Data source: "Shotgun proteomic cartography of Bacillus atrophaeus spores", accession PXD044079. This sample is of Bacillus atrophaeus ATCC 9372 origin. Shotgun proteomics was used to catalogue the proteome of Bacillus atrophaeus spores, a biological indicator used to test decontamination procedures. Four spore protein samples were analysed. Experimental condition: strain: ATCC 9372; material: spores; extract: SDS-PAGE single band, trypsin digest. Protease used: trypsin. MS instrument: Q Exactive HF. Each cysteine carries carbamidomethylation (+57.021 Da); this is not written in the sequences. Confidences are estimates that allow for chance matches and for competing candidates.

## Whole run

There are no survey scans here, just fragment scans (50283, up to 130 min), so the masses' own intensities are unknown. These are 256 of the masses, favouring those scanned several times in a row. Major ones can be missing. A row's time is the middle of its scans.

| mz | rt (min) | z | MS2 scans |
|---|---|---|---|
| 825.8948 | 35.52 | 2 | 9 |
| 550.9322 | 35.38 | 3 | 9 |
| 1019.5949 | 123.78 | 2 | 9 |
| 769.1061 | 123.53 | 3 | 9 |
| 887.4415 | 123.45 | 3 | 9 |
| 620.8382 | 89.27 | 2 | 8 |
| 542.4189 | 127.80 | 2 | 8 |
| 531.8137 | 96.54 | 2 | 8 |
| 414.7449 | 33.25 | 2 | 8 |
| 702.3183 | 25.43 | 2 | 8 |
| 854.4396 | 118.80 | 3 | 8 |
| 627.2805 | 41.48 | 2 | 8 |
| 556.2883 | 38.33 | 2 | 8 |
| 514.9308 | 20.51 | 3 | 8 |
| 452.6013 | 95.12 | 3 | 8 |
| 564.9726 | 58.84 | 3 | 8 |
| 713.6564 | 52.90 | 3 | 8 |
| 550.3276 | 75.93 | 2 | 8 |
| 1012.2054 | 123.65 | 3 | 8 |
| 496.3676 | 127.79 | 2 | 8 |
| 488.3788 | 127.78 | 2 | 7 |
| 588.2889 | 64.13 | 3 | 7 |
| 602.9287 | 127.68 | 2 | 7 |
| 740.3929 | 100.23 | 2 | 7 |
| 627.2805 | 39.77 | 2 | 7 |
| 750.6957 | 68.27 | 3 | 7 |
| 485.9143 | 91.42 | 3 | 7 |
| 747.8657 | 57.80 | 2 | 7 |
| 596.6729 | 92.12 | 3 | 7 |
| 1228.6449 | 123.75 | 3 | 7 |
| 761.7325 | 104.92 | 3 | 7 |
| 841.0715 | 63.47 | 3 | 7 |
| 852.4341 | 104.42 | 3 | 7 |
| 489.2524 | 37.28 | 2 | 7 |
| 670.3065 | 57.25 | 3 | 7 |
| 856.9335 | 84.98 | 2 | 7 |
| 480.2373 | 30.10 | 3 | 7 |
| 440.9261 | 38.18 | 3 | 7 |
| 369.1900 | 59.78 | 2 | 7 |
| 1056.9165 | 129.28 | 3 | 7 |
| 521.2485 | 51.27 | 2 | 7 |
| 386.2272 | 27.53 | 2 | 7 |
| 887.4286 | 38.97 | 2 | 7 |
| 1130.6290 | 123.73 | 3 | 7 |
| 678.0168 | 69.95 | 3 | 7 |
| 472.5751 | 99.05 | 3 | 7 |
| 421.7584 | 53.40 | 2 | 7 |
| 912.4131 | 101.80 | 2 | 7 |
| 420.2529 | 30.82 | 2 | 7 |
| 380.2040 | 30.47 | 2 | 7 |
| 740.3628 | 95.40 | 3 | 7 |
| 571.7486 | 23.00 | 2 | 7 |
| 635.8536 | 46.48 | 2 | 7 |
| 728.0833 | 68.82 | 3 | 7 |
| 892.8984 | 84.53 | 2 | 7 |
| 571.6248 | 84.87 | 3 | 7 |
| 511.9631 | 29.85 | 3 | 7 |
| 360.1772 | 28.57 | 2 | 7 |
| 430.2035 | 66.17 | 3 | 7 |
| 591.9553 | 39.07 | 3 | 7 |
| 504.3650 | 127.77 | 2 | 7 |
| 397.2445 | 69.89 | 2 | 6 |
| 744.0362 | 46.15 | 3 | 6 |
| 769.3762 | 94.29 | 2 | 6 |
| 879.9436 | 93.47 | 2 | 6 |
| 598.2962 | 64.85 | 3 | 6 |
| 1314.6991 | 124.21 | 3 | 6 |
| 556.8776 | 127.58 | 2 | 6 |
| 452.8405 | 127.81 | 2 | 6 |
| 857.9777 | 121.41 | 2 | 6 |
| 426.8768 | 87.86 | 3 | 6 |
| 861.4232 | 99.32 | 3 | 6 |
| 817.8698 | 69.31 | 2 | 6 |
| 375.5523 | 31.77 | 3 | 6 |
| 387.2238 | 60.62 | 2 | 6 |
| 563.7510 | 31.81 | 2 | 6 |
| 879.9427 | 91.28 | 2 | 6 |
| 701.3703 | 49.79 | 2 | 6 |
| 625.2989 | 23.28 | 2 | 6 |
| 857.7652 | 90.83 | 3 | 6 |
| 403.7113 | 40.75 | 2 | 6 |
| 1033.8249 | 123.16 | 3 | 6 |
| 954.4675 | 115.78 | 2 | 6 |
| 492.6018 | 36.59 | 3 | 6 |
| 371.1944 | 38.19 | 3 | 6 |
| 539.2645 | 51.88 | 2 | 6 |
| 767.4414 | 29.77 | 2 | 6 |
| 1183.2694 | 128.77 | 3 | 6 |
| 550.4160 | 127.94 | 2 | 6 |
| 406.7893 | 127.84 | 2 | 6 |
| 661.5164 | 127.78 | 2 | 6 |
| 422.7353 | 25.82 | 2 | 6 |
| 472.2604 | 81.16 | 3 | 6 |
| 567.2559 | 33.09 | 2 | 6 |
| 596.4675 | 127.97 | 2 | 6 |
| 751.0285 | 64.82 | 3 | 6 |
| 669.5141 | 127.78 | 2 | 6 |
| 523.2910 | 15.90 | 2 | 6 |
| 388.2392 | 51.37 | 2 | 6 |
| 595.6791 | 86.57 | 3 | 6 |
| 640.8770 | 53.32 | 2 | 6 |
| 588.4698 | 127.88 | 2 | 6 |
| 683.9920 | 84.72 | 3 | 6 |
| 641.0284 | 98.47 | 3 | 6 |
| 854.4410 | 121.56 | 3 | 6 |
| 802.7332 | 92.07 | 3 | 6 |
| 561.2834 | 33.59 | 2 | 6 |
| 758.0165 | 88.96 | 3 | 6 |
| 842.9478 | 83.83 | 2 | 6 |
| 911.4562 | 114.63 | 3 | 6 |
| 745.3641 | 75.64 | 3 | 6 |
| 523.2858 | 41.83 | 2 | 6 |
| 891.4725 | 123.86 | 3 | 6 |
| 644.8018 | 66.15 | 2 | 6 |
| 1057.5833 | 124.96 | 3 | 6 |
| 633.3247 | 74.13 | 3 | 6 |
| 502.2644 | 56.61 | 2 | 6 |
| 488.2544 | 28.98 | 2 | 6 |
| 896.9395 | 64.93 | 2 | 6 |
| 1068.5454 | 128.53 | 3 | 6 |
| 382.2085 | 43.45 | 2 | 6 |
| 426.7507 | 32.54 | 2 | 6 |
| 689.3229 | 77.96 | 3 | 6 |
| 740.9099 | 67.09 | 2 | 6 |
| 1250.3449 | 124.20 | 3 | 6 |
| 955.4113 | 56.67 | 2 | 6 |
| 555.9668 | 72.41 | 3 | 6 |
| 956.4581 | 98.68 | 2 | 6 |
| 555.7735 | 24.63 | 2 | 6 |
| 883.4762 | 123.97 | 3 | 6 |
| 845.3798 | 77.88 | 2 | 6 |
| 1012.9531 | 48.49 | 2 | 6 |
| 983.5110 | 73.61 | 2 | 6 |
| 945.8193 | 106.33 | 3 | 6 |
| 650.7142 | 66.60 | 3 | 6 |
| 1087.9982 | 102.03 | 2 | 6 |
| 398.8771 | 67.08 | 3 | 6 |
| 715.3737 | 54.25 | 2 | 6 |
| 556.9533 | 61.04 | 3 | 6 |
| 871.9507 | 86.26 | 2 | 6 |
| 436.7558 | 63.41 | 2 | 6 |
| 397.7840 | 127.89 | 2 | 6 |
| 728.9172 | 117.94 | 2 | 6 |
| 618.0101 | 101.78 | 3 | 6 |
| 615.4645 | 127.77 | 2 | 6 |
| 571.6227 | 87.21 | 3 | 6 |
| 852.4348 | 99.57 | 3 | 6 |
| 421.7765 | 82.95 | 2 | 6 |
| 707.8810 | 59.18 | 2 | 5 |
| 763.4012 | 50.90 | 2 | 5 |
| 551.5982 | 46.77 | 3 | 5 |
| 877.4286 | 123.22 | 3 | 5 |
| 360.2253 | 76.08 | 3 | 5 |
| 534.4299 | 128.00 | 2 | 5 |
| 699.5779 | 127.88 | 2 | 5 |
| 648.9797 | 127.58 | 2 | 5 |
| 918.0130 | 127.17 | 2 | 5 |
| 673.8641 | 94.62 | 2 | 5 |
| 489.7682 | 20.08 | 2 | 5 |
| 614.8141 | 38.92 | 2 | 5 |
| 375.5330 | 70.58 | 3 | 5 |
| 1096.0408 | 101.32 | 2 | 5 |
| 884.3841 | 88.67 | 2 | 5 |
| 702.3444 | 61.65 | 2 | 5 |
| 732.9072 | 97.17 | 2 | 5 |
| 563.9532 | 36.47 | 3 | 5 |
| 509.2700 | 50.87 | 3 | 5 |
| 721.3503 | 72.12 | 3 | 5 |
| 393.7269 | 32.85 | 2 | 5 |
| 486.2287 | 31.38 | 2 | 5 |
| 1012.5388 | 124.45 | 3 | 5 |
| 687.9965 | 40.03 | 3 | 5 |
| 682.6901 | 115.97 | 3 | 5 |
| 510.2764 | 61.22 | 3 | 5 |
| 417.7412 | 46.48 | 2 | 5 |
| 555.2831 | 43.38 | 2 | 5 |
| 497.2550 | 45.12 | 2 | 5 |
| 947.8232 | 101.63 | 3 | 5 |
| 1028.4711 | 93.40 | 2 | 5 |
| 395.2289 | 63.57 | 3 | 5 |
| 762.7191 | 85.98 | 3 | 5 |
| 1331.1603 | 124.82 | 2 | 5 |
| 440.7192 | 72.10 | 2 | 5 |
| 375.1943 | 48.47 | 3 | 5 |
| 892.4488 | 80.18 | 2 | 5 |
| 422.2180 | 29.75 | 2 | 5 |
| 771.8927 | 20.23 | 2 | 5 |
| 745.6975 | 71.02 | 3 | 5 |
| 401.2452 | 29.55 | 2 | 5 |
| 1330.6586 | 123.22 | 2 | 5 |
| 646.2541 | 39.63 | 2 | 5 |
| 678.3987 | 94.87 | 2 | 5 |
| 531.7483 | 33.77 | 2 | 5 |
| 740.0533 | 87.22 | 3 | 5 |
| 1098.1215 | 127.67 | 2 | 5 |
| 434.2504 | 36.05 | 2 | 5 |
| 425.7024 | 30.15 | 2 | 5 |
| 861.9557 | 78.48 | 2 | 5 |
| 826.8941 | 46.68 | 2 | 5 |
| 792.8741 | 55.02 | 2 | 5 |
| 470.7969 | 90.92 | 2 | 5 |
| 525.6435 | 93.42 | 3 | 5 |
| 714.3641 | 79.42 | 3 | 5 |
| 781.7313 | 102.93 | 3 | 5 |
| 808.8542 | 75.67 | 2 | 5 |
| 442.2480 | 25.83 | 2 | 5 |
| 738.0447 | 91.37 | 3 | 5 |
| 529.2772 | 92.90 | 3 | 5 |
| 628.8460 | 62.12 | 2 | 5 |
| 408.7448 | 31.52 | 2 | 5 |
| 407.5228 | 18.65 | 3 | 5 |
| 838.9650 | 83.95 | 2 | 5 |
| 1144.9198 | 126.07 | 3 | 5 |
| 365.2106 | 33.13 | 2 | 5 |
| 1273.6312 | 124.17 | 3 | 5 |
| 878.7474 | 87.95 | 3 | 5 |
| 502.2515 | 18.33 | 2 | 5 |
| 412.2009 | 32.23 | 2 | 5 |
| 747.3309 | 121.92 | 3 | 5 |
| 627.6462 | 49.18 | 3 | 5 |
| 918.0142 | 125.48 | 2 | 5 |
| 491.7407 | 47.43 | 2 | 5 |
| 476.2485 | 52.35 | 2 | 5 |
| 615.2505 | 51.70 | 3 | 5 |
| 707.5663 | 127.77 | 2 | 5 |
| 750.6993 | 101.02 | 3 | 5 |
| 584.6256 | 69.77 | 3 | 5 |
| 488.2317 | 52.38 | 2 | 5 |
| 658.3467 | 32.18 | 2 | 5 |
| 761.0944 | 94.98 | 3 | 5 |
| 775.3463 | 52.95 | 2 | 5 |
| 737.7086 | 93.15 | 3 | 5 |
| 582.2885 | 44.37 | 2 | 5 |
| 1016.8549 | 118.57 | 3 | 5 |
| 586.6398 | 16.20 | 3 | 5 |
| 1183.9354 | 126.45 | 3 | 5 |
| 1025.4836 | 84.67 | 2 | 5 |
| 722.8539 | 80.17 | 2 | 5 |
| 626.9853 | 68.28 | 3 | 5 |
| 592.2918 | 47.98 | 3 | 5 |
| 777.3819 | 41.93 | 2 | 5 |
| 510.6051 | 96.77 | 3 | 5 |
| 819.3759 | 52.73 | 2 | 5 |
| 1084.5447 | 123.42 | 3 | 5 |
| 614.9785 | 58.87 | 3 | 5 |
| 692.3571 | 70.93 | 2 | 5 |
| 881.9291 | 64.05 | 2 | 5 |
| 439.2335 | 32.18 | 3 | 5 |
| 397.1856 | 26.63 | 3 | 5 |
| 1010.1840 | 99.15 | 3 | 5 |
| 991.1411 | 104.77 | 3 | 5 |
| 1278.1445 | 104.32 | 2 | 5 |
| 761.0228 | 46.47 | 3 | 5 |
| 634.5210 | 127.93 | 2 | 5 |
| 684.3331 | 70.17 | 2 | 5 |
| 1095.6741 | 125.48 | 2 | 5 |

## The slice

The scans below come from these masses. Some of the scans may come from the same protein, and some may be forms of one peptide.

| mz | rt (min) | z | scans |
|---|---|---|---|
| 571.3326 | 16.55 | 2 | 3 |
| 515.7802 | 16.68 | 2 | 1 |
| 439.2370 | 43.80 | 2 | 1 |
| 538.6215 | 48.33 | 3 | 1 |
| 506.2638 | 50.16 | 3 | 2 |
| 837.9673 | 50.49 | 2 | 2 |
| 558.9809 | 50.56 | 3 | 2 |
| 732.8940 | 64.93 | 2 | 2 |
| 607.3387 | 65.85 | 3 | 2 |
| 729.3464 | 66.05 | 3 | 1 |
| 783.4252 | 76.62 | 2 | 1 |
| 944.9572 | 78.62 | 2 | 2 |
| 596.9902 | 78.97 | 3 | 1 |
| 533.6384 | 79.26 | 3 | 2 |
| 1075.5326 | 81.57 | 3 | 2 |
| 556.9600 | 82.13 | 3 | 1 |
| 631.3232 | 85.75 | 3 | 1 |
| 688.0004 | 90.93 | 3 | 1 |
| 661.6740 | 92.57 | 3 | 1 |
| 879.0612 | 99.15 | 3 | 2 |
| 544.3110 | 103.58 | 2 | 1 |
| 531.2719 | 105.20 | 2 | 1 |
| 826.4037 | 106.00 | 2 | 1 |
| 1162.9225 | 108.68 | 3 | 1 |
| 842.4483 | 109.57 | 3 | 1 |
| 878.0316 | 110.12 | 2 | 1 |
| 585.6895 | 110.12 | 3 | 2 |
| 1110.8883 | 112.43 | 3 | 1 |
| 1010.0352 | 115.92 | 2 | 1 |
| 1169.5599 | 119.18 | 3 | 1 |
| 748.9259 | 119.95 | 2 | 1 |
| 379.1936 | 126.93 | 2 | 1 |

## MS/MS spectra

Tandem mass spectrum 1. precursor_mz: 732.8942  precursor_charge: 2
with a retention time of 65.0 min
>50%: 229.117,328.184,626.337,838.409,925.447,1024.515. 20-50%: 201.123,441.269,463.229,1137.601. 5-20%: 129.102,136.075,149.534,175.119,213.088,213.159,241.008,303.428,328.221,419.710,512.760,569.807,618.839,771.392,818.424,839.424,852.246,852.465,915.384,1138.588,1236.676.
Marked peaks:
ion	m/z
y_1	175.119
y_6	626.337
y_8	838.409
y_8^2	419.710
y_9	925.447
y_9^2	463.229
y_10	1024.515
y_10^2	512.760
y_11	1137.601
y_12	1236.676
y_12^2	618.839
b_2	229.117
b_3	328.184
b_4	441.269
a_2	201.123
internal PD	213.088
internal IV	213.159
First choice: DIVIVSPDHGGVTR
Confidence in the match: 99%

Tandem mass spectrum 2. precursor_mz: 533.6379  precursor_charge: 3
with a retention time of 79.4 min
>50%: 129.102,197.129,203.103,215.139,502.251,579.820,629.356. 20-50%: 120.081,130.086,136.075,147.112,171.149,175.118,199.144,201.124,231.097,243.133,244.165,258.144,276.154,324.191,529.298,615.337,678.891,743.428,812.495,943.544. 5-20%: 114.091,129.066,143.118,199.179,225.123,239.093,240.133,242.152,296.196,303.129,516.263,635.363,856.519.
Marked peaks:
ion	m/z
y_1	147.112
y_2	276.154
y_3^2	203.103
y_4	502.251
y_5	615.337
y_6	743.428
y_7	856.519
y_8	943.544
y_9^2	529.298
y_10^2	579.820
y_11^2	629.356
y_12^2	678.891
b_2	243.133
y_1-H2O	129.102
y_1-NH3	130.086
y_2-H2O	258.144
b_2-H2O	225.123
b_3-H2O	324.191
a_2	215.139
internal VV-CO	171.149
internal VV	199.144
internal VT	201.124
internal TNS	303.129
First choice: ELVVTNSIKLPEEK
Confidence in the match: 99%

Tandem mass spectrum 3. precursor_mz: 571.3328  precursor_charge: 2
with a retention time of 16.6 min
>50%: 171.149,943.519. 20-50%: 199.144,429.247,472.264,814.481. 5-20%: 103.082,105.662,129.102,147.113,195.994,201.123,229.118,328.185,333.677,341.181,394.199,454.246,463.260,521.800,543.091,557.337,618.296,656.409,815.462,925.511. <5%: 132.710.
Marked peaks:
ion	m/z
y_1	147.113
y_4	429.247
y_5	557.337
y_6	656.409
y_8	814.481
y_9	943.519
y_9^2	472.264
y_10^2	521.800
b_2	199.144
b_3	328.185
y_1-H2O	129.102
y_9-H2O	925.511
y_9-H2O^2	463.260
a_2	171.149
internal TV	201.123
internal VE	229.118
First choice: VVEGTVKPGQK
Confidence in the match: 99%

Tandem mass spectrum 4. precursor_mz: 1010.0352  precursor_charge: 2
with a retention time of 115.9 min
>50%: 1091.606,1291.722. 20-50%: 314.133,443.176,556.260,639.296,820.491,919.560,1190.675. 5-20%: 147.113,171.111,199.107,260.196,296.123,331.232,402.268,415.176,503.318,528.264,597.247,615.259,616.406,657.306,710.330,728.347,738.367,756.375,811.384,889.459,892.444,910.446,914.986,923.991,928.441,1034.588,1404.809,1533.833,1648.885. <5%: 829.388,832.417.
Marked peaks:
ion	m/z
y_1	147.113
y_2	260.196
y_3	331.232
y_4	402.268
y_5	503.318
y_6	616.406
y_8	820.491
y_9	919.560
y_10	1034.588
y_11	1091.606
y_12	1190.675
y_13	1291.722
y_14	1404.809
y_15	1533.833
y_16	1648.885
y_18^2	923.991
b_6	615.259
b_7	728.347
b_8	829.388
y_18-H2O^2	914.986
b_6-H2O	597.247
b_7-H2O	710.330
b_8-H2O	811.384
b_9-H2O	910.446
internal TP-CO	171.111
internal TP	199.107
internal PTD-H2O	296.123
internal PTD	314.133
internal PTDE	443.176
internal PTDEL	556.260
internal PTDELT	657.306
First choice: ATPTDELTVGDVGFLTAAIK
Confidence in the match: 99%

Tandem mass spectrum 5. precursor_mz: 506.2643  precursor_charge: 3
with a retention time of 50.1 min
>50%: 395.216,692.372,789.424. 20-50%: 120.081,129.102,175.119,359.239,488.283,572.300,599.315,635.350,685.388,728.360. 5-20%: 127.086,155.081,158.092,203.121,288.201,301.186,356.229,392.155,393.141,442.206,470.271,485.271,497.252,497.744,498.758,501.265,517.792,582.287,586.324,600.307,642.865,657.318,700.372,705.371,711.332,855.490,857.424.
Marked peaks:
ion	m/z
y_1	175.119
y_2	288.201
y_3	359.239
y_4	488.283
y_5	635.350
y_6	692.372
y_7	789.424
y_7^2	395.216
b_4	356.229
b_5	485.271
b_6	599.315
b_7	728.360
y_1-NH3	158.092
y_4-H2O	470.271
b_3-H2O^2	120.081
b_6-NH3	582.287
b_7-NH3	711.332
internal PG-CO	127.086
internal PG	155.081
First choice: AGKVENEPGFEAIR
Confidence in the match: 99%

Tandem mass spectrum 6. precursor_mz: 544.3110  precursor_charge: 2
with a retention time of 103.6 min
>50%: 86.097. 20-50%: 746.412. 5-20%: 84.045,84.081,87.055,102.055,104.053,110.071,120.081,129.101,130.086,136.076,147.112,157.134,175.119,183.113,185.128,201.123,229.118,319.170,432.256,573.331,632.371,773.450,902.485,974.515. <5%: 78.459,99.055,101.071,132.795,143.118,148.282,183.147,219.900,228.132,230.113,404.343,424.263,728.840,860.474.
Marked peaks:
ion	m/z
y_1	175.119
y_3	319.170
y_4	432.256
y_6	632.371
y_7	746.412
y_9	974.515
b_2	229.118
a_2	201.123
internal IN	228.132
imm L/I	86.097
imm N	87.055
First choice: LDINSLIGSR
Confidence in the match: 99%

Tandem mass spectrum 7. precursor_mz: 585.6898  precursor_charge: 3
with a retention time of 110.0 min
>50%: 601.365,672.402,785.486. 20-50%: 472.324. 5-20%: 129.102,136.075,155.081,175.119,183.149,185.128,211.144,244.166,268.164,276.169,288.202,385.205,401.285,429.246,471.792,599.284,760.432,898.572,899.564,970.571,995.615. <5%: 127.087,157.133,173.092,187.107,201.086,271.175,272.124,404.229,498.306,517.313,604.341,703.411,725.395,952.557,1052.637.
Marked peaks:
ion	m/z
y_1	175.119
y_2	288.202
y_3	401.285
y_4	472.324
y_5	601.365
y_6	672.402
y_7	785.486
y_8	898.572
y_9	995.615
y_9^2	498.306
y_10	1052.637
b_2	276.169
b_3	404.229
b_4	517.313
b_5	604.341
b_6	703.411
b_7	760.432
b_8^2	429.246
b_9	970.571
y_2-NH3	271.175
b_9-H2O	952.557
internal GP-CO	127.087
internal GP	155.081
internal LA-CO	157.133
internal AE-CO	173.092
internal PL-CO	183.149
internal LA	185.128
internal SV	187.107
internal AE	201.086
internal PL	211.144
internal GPL	268.164
internal AEA	272.124
internal LAEA	385.205
First choice: FKQLSVGPLLAEAIIR
Confidence in the match: 99%

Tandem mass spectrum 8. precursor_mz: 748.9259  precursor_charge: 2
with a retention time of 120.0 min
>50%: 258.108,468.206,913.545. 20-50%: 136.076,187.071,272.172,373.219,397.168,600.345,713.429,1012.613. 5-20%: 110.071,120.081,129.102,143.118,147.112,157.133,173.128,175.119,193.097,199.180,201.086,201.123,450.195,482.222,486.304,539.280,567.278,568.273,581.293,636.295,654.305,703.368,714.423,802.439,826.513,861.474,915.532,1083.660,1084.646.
Marked peaks:
ion	m/z
y_1	175.119
y_2	272.172
y_3	373.219
y_4	486.304
y_5	600.345
y_6	713.429
y_7	826.513
y_8	913.545
y_9	1012.613
y_10	1083.660
b_4-NH3	397.168
b_5-NH3	468.206
b_6-NH3	567.278
b_7-NH3	654.305
internal SI-CO	173.128
internal GE	187.071
internal EA	201.086
internal SI	201.123
internal GEA	258.108
First choice: QVGEAVSILNLTPR
Confidence in the match: 99%

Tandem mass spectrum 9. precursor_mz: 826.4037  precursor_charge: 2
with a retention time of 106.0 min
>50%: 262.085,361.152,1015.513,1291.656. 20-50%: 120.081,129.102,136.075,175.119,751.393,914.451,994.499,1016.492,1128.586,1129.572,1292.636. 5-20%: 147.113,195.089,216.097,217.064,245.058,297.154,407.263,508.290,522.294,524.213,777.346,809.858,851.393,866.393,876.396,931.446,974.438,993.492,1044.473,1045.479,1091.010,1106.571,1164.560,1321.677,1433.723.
Marked peaks:
ion	m/z
y_1	147.113
y_3	407.263
y_4	522.294
y_7	751.393
y_8	914.451
y_9	1015.513
y_10	1128.586
y_11	1291.656
b_2	262.085
b_3	361.152
b_4	524.213
y_1-H2O	129.102
b_2-NH3	245.058
b_3-CH4SO	297.154
imm F	120.081
imm Y	136.075
First choice: M[Oxidation]NVYITYGTADFLK
Confidence in the match: 99%

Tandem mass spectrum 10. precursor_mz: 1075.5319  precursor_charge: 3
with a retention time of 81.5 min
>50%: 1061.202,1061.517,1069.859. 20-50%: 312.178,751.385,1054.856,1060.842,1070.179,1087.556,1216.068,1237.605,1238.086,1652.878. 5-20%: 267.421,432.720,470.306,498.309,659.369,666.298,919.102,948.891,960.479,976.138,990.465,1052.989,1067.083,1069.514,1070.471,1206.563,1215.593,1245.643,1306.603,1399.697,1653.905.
Marked peaks: nothing assigned
First choice: no peptide assigned

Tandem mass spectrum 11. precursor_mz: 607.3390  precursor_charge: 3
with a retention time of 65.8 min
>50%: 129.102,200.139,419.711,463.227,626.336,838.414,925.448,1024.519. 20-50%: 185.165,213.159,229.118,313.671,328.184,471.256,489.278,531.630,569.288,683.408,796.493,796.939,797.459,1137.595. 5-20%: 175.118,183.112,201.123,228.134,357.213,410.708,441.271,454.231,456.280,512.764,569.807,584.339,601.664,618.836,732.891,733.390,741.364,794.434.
Compared with scan 1, the neutral mass is about 355.22 Da heavier. Recurring here: that scan's y_8, y_8^2, y_9, y_9^2, y_10, y_10^2, y_11 and y_12^2. Moved by the same mass: that scan's b_2 to 584.339 (b_5 here), b_3 to 683.408 (b_6 here), b_4 to 796.493 (b_7 here).
Marked peaks:
ion	m/z
y_1	175.118
y_5	489.278
y_6	626.336
y_6^2	313.671
y_7	741.364
y_8	838.414
y_8^2	419.711
y_9	925.448
y_9^2	463.227
y_10	1024.519
y_10^2	512.764
y_11	1137.595
y_12^2	618.836
y_14^2	732.891
y_15^2	796.939
y_15^3	531.630
b_2	228.134
b_4	471.256
b_5	584.339
b_6	683.408
b_7	796.493
y_8-H2O^2	410.708
b_4-NH3	454.231
a_2	200.139
precursor-NH3^3	601.664
internal VT-H2O	183.112
internal IV-CO	185.165
internal VT	201.123
internal IV	213.159
internal DI	229.118
internal DIV	328.184
internal LKD	357.213
internal DIVI	441.271
internal KDIV	456.280
y_14^2+i	733.390
First choice: NLKDIVIVSPDHGGVTR
Confidence in the match: 99%

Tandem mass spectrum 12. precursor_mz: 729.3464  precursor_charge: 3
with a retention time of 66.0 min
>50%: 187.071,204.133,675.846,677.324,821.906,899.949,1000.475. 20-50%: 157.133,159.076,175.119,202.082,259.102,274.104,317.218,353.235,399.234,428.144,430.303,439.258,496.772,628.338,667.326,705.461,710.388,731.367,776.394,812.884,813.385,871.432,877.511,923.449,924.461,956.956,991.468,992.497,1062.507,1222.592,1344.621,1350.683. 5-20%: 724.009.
Marked peaks:
ion	m/z
y_2	204.133
y_3	317.218
y_4	430.303
y_6	705.461
y_6^2	353.235
y_8	877.511
y_8^2	439.258
y_9^2	496.772
y_11	1222.592
y_12	1350.683
y_12^2	675.846
y_14^2	821.906
y_15^2	871.432
y_16^2	899.949
y_17^2	956.956
y_18^2	1000.475
b_2	187.071
b_3	274.104
y_12-NH3^2	667.326
y_13-H2O^2	731.367
y_14-H2O^2	812.884
y_14-NH3^2	813.385
y_18-H2O^2	991.468
b_5-NH3	428.144
a_2	159.076
internal SN	202.082
internal SNG	259.102
First choice: ADSNGVYEKDDDGDFKLIGK
Confidence in the match: 99%

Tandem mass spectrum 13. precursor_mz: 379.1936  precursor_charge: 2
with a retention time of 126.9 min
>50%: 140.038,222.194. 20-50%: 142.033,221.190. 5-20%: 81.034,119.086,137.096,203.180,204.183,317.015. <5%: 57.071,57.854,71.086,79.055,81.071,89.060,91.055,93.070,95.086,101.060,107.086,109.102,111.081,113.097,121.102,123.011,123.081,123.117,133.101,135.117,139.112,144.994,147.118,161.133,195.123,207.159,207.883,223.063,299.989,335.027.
Marked peaks: nothing assigned
First choice: unidentified

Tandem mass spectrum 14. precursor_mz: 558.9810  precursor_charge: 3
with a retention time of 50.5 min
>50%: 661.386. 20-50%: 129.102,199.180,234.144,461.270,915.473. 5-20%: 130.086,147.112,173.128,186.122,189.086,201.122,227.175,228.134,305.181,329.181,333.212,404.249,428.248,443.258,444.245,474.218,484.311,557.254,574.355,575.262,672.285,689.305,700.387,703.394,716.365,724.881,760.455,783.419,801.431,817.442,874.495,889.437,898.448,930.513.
Marked peaks:
ion	m/z
y_1	147.112
y_2	234.144
y_3	333.212
y_4	461.270
y_6	661.386
y_7	760.455
y_8	874.495
y_13^2	724.881
b_2	227.175
b_4	484.311
b_6	700.387
b_7	801.431
b_8	915.473
y_1-H2O	129.102
y_1-NH3	130.086
y_4-H2O	443.258
y_4-NH3	444.245
y_13-NH3^2	716.365
b_7-H2O	783.419
b_8-NH3	898.448
a_2	199.180
internal VT-CO	173.128
internal VT	201.122
internal VQ	228.134
internal TVQ	329.181
internal VTVQ	428.248
internal KETD	474.218
First choice: LIKETDTNVTVQVSK
Confidence in the match: 99%
Further peaks fit a co-eluting peptide: TSLNEAVVTGK [z=2] - b_2 189.086, y_3 305.181, y_4 404.249, y_6 574.355, y_7 703.394, y_8 817.442

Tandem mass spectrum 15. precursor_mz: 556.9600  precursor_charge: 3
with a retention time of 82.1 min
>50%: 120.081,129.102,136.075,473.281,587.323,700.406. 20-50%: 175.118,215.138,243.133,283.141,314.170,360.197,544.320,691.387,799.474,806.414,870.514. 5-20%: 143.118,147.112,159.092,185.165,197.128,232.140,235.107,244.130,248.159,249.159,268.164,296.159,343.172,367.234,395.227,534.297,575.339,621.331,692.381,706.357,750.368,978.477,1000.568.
Marked peaks:
ion	m/z
y_1	175.118
y_2	232.140
y_3	360.197
y_4	473.281
y_5	544.320
y_6	691.387
y_7	806.414
b_4	534.297
b_6	750.368
b_8	978.477
y_3-NH3	343.172
a_2	249.159
internal TI-H2O	197.128
internal TI	215.138
imm F	120.081
imm Y	136.075
First choice: LYKEDTIDFALQGR
Confidence in the match: 99%

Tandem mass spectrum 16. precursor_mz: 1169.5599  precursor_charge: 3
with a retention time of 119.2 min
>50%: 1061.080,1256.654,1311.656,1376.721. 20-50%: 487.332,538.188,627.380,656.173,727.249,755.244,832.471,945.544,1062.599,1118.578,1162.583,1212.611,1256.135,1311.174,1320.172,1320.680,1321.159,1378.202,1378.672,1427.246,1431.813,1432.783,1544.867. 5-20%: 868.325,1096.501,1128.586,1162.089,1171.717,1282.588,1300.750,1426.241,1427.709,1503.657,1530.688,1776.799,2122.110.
Marked peaks:
ion	m/z
y_4	487.332
y_7	832.471
y_8	945.544
y_10	1171.717
y_11	1300.750
y_12	1431.813
y_13	1544.867
y_18^2	1061.080
y_19^2	1118.578
y_20^2	1162.089
y_21^2	1212.611
y_22^2	1256.135
y_23^2	1320.172
y_24^2	1376.721
y_25^2	1426.241
b_5	656.173
b_6	755.244
b_7	868.325
y_23-H2O^2	1311.174
y_23-NH3^2	1311.656
a_6	727.249
internal DCYV	538.188
y_20^2+i	1162.583
y_23^2+i	1320.680
First choice: GCDCYVIQSTSDPVNEHIMELLIMVDALKR
Confidence in the match: 99%

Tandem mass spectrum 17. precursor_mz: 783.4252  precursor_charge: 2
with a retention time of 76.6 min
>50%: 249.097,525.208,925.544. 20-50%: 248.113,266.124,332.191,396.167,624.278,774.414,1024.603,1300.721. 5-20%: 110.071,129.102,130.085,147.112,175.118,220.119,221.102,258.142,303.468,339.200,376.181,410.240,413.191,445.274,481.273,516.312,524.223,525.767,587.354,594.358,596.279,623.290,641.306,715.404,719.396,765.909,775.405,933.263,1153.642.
Marked peaks:
ion	m/z
y_1	147.112
y_3	332.191
y_4	445.274
y_5	516.312
y_6	587.354
y_7	715.404
y_9	925.544
y_10	1024.603
y_11	1153.642
y_12	1300.721
y_13^2	719.396
b_2	266.124
b_3	413.191
b_5	641.306
b_9^2	525.767
y_1-H2O	129.102
y_1-NH3	130.085
y_2-NH3	258.142
b_2-H2O	248.113
b_2-NH3	249.097
b_3-NH3	396.167
b_4-H2O	524.223
b_4-NH3	525.208
b_5-H2O	623.290
b_5-NH3	624.278
precursor-H2O^2	774.414
internal PIQ	339.200
internal PIQA	410.240
internal PIQAA	481.273
internal PIQAAI	594.358
imm H	110.071
First choice: QHFEVPIQAAIGQK
Confidence in the match: 99%

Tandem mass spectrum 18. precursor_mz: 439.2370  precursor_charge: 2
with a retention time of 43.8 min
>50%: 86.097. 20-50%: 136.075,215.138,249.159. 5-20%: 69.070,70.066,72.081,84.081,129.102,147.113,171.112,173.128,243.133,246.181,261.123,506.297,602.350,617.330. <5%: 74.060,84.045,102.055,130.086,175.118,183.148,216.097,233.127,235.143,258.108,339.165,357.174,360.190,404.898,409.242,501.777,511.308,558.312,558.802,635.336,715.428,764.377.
Marked peaks:
ion	m/z
y_1	147.113
y_2	246.181
y_3	409.242
y_4	506.297
y_5	635.336
y_6	764.377
b_2	243.133
y_1-H2O	129.102
y_1-NH3	130.086
y_5-H2O	617.330
a_2	215.138
internal PY-CO	233.127
internal PY	261.123
internal PYV	360.190
imm P	70.066
imm V	72.081
imm E-H2O	84.045
imm K-NH3	84.081
imm L/I	86.097
imm E	102.055
imm Y	136.075
First choice: IEEPYVK
Confidence in the match: 99%

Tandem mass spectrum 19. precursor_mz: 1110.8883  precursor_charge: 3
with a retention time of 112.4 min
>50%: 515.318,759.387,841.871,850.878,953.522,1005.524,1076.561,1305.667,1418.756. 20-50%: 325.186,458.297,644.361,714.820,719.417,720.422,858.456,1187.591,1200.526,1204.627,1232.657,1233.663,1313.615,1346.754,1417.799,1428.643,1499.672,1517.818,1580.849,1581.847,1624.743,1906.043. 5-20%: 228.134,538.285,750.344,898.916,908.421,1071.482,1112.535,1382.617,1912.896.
Marked peaks:
ion	m/z
y_4	458.297
y_5	515.318
y_6	644.361
y_7	759.387
y_8	858.456
y_9	1005.524
y_10	1076.561
y_11	1204.627
y_12	1305.667
y_13	1418.756
y_14	1517.818
b_9	908.421
b_10	1071.482
b_11	1200.526
b_12	1313.615
b_13	1428.643
b_13^2	714.820
b_14	1499.672
b_14^2	750.344
b_16^2	850.878
b_18	1912.896
y_11-NH3	1187.591
b_4-H2O	325.186
b_16-H2O^2	841.871
First choice: SAIANAEHNYELDANSLVITQAFVDEGPTLK
Confidence in the match: 99%

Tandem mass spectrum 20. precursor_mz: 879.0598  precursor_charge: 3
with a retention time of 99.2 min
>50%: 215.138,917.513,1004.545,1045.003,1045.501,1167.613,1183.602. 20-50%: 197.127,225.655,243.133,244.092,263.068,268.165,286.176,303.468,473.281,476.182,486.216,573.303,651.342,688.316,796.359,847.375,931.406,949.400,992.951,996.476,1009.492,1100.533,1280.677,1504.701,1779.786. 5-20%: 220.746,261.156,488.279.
Marked peaks: nothing assigned
First choice: not identified

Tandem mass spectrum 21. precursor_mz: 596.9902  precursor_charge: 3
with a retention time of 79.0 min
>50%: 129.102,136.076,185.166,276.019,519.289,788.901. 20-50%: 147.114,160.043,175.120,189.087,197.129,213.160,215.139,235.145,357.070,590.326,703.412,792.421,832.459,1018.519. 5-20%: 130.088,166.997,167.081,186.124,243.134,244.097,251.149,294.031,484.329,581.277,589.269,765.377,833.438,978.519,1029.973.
Marked peaks:
ion	m/z
y_1	175.120
y_5	519.289
y_6	590.326
y_7	703.412
y_8	832.459
y_10	1018.519
y_15^2	788.901
b_2	213.160
a_2	185.166
First choice: VLLEMGKGEEIAGSSIR
Confidence in the match: 90%

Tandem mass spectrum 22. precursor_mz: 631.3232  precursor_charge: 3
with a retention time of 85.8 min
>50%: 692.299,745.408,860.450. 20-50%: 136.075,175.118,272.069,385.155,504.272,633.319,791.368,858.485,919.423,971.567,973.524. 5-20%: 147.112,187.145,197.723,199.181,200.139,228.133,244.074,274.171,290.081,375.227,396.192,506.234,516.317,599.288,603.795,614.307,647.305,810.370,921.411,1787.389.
Marked peaks:
ion	m/z
y_1	175.118
y_4	504.272
y_5	633.319
y_7	860.450
y_8	973.524
b_4	506.234
b_6	692.299
b_7	791.368
b_7^2	396.192
b_8	919.423
internal VQ-CO	200.139
internal VQ	228.133
First choice: RFSDGEVQINIEESIR
Confidence in the match: 99%

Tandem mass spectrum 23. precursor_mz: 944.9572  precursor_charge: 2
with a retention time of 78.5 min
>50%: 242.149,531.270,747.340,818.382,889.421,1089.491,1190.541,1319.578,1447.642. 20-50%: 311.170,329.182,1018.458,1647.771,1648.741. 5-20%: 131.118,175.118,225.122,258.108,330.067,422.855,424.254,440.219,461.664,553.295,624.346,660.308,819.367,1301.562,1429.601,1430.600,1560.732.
Marked peaks:
ion	m/z
y_1	175.118
y_4	531.270
y_5	660.308
y_6	747.340
y_7	818.382
y_8	889.421
y_9	1018.458
y_10	1089.491
y_11	1190.541
y_12	1319.578
y_13	1447.642
y_14	1560.732
y_15	1647.771
b_2	242.149
b_3	329.182
y_12-H2O	1301.562
y_13-NH3	1430.600
b_2-NH3	225.122
b_3-H2O	311.170
b_4-H2O	424.254
b_5-NH3	553.295
internal QE	258.108
First choice: LQSLQETAEAASEPMQR
Confidence in the match: 99%

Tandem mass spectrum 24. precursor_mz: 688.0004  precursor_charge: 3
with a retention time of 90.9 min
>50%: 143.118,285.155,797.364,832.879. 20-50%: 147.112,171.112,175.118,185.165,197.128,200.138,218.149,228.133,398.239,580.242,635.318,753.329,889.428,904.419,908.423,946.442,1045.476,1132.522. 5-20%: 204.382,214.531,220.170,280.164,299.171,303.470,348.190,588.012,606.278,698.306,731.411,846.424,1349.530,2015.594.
Marked peaks:
ion	m/z
y_1	147.112
y_2	218.149
y_7	635.318
y_9	908.423
y_11	1132.522
y_15^2	797.364
y_16^2	832.879
y_17^2	889.428
y_18^2	946.442
b_2	171.112
b_3	285.155
b_4	398.239
y_2-H2O	200.138
y_14-NH3^2	753.329
a_2	143.118
internal NL	228.133
internal NLA	299.171
First choice: AVNLAAQDFSHCLGAMSAAK
Confidence in the match: 99%

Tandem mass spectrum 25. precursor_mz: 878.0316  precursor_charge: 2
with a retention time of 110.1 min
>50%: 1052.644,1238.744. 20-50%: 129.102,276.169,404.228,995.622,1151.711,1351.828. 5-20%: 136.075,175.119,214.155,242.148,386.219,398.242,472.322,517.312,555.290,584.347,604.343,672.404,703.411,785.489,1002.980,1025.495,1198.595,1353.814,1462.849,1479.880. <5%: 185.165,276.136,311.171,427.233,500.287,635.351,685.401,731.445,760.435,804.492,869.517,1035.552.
The same neutral mass as scan 7, in a different charge state and at about the same time. The peaks in common include that scan's b_6, b_7, y_1, y_4, y_6, y_7, y_9 and y_10.
Marked peaks:
ion	m/z
y_1	175.119
y_4	472.322
y_6	672.404
y_7	785.489
y_9	995.622
y_10	1052.644
y_11	1151.711
y_12	1238.744
y_13	1351.828
y_14	1479.880
y_15^2	804.492
b_2	276.169
b_3	404.228
b_4	517.312
b_5	604.343
b_6	703.411
b_7	760.435
y_14-NH3	1462.849
y_14-H2O^2	731.445
b_3-H2O	386.219
b_4-NH3	500.287
b_6-H2O	685.401
precursor-NH3^2	869.517
internal QL-CO	214.155
internal QL	242.148
First choice: FKQLSVGPLLAEAIIR
Confidence in the match: 99%

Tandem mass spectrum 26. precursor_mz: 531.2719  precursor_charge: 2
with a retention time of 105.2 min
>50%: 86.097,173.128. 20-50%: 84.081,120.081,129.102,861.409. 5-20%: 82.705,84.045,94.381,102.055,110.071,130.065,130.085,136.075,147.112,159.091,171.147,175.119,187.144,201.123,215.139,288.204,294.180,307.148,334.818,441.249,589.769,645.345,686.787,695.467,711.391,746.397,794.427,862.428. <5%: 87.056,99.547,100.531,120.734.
Marked peaks:
ion	m/z
y_1	147.112
y_2	294.180
y_3	441.249
y_5	645.345
y_6	746.397
y_7	861.409
b_2	201.123
y_1-H2O	129.102
y_1-NH3	130.085
a_2	173.128
imm K-NH3	84.081
imm L/I	86.097
imm F	120.081
First choice: SIDTGFFFK
Confidence in the match: 90%

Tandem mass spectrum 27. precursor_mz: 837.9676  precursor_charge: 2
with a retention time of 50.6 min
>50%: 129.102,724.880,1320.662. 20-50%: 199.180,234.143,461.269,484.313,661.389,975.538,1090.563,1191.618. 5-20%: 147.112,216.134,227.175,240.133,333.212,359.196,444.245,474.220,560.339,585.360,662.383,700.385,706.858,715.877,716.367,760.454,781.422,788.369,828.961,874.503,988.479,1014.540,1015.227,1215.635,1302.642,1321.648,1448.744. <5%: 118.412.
Same neutral mass as scan 14, at another charge and at about the same time. Recurring here: scan 14's y_1, y_2, y_3, y_4, y_6, y_7, y_8 and y_13^2.
Marked peaks:
ion	m/z
y_1	147.112
y_2	234.143
y_3	333.212
y_4	461.269
y_5	560.339
y_6	661.389
y_7	760.454
y_8	874.503
y_9	975.538
y_10	1090.563
y_11	1191.618
y_12	1320.662
y_13	1448.744
y_13^2	724.880
y_14^2	781.422
b_2	227.175
b_4	484.313
b_5	585.360
b_6	700.385
b_9	1014.540
y_1-H2O	129.102
y_2-H2O	216.134
y_4-NH3	444.245
y_12-H2O	1302.642
y_13-H2O^2	715.877
y_13-NH3^2	716.367
a_2	199.180
precursor-H2O^2	828.961
internal KETD	474.220
First choice: LIKETDTNVTVQVSK
Confidence in the match: 99%

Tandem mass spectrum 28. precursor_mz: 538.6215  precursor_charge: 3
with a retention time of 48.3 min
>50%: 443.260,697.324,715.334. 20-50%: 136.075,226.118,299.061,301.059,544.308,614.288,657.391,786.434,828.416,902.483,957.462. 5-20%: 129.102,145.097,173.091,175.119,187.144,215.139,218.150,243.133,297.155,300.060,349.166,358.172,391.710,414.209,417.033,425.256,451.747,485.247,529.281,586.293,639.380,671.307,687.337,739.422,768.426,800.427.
Marked peaks:
ion	m/z
y_2	218.150
y_4	443.260
y_5	544.308
y_6	657.391
y_7	786.434
b_3	414.209
b_4	485.247
b_5	614.288
b_6	715.334
b_6^2	358.172
b_7	828.416
b_8	957.462
y_1-H2O	129.102
y_6-H2O	639.380
y_7-H2O	768.426
b_6-H2O	697.324
b_6-H2O^2	349.166
a_5	586.293
a_6	687.337
a_7	800.427
internal TL-CO	187.144
internal TL	215.139
internal PQ	226.118
internal LE	243.133
internal PQA	297.155
First choice: RQEAETLELTPQAK
Confidence in the match: 99%

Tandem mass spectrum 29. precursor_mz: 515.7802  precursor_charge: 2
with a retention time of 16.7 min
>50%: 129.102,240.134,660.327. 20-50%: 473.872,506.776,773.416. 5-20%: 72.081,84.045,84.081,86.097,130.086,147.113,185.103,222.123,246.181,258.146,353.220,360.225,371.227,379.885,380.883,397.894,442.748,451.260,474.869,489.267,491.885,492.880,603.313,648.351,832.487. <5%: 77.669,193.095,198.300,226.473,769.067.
Marked peaks:
ion	m/z
y_1	147.113
y_2	246.181
y_3	360.225
y_4	489.267
y_5	603.313
y_6	660.327
y_7	773.416
y_8^2	451.260
b_2	258.146
b_3	371.227
y_1-H2O	129.102
y_1-NH3	130.086
y_8-NH3^2	442.748
b_2-H2O	240.134
b_3-H2O	353.220
precursor-H2O^2	506.776
imm V	72.081
imm E-H2O	84.045
imm K-NH3	84.081
imm L/I	86.097
First choice: EKIGNENVK
Confidence in the match: 99%

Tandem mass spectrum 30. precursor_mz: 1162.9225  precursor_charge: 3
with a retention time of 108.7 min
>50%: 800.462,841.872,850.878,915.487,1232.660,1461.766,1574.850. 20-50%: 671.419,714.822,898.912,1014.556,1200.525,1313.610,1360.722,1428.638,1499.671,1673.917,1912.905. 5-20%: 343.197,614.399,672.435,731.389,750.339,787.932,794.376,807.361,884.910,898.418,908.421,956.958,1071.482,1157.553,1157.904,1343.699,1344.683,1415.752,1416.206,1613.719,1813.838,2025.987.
Relative to scan 19, the neutral mass is about 156.10 Da heavier. Shared peaks include that scan's b_11, b_12, b_13, b_13^2, b_14, b_14^2, b_16^2 and b_18. Shifted by that mass: scan 19's y_4 to 614.399 (y_5 here), y_5 to 671.419 (y_6 here), y_6 to 800.462 (y_7 here), y_7 to 915.487 (y_8 here), y_8 to 1014.556 (y_9 here).
Marked peaks:
ion	m/z
y_5	614.399
y_6	671.419
y_7	800.462
y_8	915.487
y_9	1014.556
y_11	1232.660
y_12	1360.722
y_13	1461.766
y_13^2	731.389
y_14	1574.850
y_14^2	787.932
y_15	1673.917
b_4	343.197
b_8	794.376
b_9	908.421
b_10	1071.482
b_11	1200.525
b_12	1313.610
b_13	1428.638
b_13^2	714.822
b_14	1499.671
b_14^2	750.339
b_15	1613.719
b_15^2	807.361
b_16^2	850.878
b_17	1813.838
b_18	1912.905
b_18^2	956.958
b_19	2025.987
y_12-NH3	1343.699
b_16-H2O^2	841.872
b_17-H2O^2	898.418
b_17-NH3^2	898.912
First choice: SAIANAEHNYELDANSLVITQAFVDEGPTLKR
Confidence in the match: 99%

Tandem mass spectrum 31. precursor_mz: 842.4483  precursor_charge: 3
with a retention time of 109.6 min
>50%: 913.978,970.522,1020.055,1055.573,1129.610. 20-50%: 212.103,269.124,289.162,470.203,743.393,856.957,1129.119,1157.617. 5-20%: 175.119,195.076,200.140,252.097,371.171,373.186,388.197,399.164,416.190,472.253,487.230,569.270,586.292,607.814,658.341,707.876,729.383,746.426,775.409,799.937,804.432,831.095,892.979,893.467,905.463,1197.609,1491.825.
Marked peaks:
ion	m/z
y_1	175.119
y_2	289.162
y_6	775.409
y_10^2	607.814
y_11^2	658.341
y_12^2	707.876
y_13^2	743.393
y_14^2	799.937
y_15^2	856.957
y_16^2	913.978
y_17^2	970.522
y_18^2	1020.055
y_19^2	1055.573
y_21^2	1157.617
y_22^3	804.432
b_2	212.103
b_3	269.124
b_4	416.190
b_5	487.230
b_6	586.292
y_10-NH3	1197.609
y_16-NH3^2	905.463
b_2-NH3	195.076
b_3-NH3	252.097
b_4-NH3	399.164
b_5-NH3	470.203
b_6-NH3	569.270
a_4	388.197
internal PGFA	373.186
internal PGFAV	472.253
First choice: NPGFAVLNNIAVTPEGRPLFENR
Confidence in the match: 99%

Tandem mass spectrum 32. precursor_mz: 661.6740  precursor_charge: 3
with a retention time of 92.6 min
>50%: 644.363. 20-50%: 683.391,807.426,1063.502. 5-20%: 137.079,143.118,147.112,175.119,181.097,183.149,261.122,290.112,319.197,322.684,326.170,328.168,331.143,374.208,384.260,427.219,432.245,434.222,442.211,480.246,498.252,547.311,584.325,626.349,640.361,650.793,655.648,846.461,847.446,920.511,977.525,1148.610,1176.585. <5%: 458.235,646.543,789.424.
Marked peaks:
ion	m/z
y_1	147.112
y_3	319.197
y_4	434.222
y_5	547.311
y_6	644.363
y_6^2	322.684
y_7	807.426
y_8	920.511
y_9	977.525
b_5	584.325
b_6	683.391
b_7	846.461
b_9	1063.502
b_10	1176.585
y_6-H2O	626.349
y_7-H2O	789.424
internal YP	261.122
internal PID	326.170
internal PMV	328.168
internal CGL	331.143
internal LYP	374.208
internal PIDT	427.219
internal NPMV	442.211
internal PIDTA	498.252
First choice: KLNPMVYCGLYPIDTAK
Confidence in the match: 99%

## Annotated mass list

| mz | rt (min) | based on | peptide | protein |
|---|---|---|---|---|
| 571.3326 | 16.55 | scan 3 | VVEGTVKPGQK | lepA |
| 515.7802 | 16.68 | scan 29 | EKIGNENVK | Lipoprotein (A0ABN3Z639) |
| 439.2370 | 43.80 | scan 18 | IEEPYVK | lepA |
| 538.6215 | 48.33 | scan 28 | RQEAETLELTPQAK | Lipoprotein (A0ABN3Z639) |
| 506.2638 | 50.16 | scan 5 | AGKVENEPGFEAIR | ABM domain-containing protein (A0ABM5LUL3) |
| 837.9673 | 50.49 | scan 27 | LIKETDTNVTVQVSK | Lipoprotein (A0ABN3Z639) |
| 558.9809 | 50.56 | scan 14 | LIKETDTNVTVQVSK | Lipoprotein (A0ABN3Z639) |
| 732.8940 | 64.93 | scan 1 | DIVIVSPDHGGVTR | prs |
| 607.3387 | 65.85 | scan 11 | NLKDIVIVSPDHGGVTR | prs |
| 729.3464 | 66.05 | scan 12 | ADSNGVYEKDDDGDFKLIGK | Lipoprotein (A0ABN3Z639) |
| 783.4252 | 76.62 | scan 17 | QHFEVPIQAAIGQK | lepA |
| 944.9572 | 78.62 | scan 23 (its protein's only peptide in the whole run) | LQSLQETAEAASEPMQR | YkuJ (A0ABM5LVP1) (rests on one peptide) |
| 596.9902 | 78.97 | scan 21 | VLLEMGKGEEIAGSSIR | Cysteine desulfurase (A0ABM5M027) |
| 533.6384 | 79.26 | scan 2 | ELVVTNSIKLPEEK | prs |
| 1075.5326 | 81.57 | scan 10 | unknown | - |
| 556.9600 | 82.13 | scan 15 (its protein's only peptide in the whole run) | LYKEDTIDFALQGR | UPF0178 protein BATR1942_10920 (A0ABM5LZ48) (rests on one peptide) |
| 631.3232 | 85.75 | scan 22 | RFSDGEVQINIEESIR | prs |
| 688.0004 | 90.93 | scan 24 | AVNLAAQDFSHCLGAMSAAK | Cysteine desulfurase (A0ABM5M027) |
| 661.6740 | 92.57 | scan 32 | KLNPMVYCGLYPIDTAK | lepA |
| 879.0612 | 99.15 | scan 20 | unknown | - |
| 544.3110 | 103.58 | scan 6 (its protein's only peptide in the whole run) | LDINSLIGSR | Uncharacterized protein (A0ABN3Z7F8) (rests on one peptide) |
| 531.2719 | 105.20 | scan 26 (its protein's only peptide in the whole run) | SIDTGFFFK | Hydrolase (A0ABM5LZ91) (rests on one peptide) |
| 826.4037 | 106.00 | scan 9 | M[Oxidation]NVYITYGTADFLK | ABM domain-containing protein (A0ABM5LUL3) |
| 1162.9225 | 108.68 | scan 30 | SAIANAEHNYELDANSLVITQAFVDEGPTLKR | rplV |
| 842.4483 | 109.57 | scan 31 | NPGFAVLNNIAVTPEGRPLFENR | ABM domain-containing protein (A0ABM5LUL3) |
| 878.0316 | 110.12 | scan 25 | FKQLSVGPLLAEAIIR | prs |
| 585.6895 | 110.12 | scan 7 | FKQLSVGPLLAEAIIR | prs |
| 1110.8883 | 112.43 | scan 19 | SAIANAEHNYELDANSLVITQAFVDEGPTLK | rplV |
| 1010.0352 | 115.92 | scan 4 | ATPTDELTVGDVGFLTAAIK | lepA |
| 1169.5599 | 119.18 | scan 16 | GCDCYVIQSTSDPVNEHIMELLIMVDALKR | prs |
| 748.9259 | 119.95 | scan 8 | QVGEAVSILNLTPR | rplV |
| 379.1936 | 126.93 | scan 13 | unknown | - |

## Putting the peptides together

- Scans 1, 2, 7, 11, 16, 22 and 25: 6 peptides of Ribose-phosphate pyrophosphokinase (prs, A0ABM5M3B0). These scans cover residues 40-85, 165-181, 272-285 and 290-305 of its 317 residues.
- Scans 3, 4, 17, 18 and 32: 5 peptides of Elongation factor 4 (lepA, A0ABM5LZF6). These scans cover residues 222-232, 254-273, 300-316, 409-415 and 533-546 of its 611 residues.
- Scans 5, 9 and 31: 3 peptides of ABM domain-containing protein (BATR1942_02675, A0ABM5LUL3). These scans cover residues 1-14, 63-85 and 90-103 of its 166 residues.
- Scans 8, 19 and 30: 3 peptides of Large ribosomal subunit protein uL22 (rplV, A0ABM5M3M4). These scans cover residues 28-41 and 53-84 of its 113 residues.
- Scans 12, 14, 27, 28 and 29: 4 peptides of Lipoprotein (BATR1942_00260, A0ABN3Z639). These scans cover residues 98-106 and 118-166 of its 213 residues.
- Scans 21 and 24: 2 peptides of Cysteine desulfurase (BATR1942_12530, A0ABM5M027). These scans cover residues 249-268 and 334-350 of its 381 residues.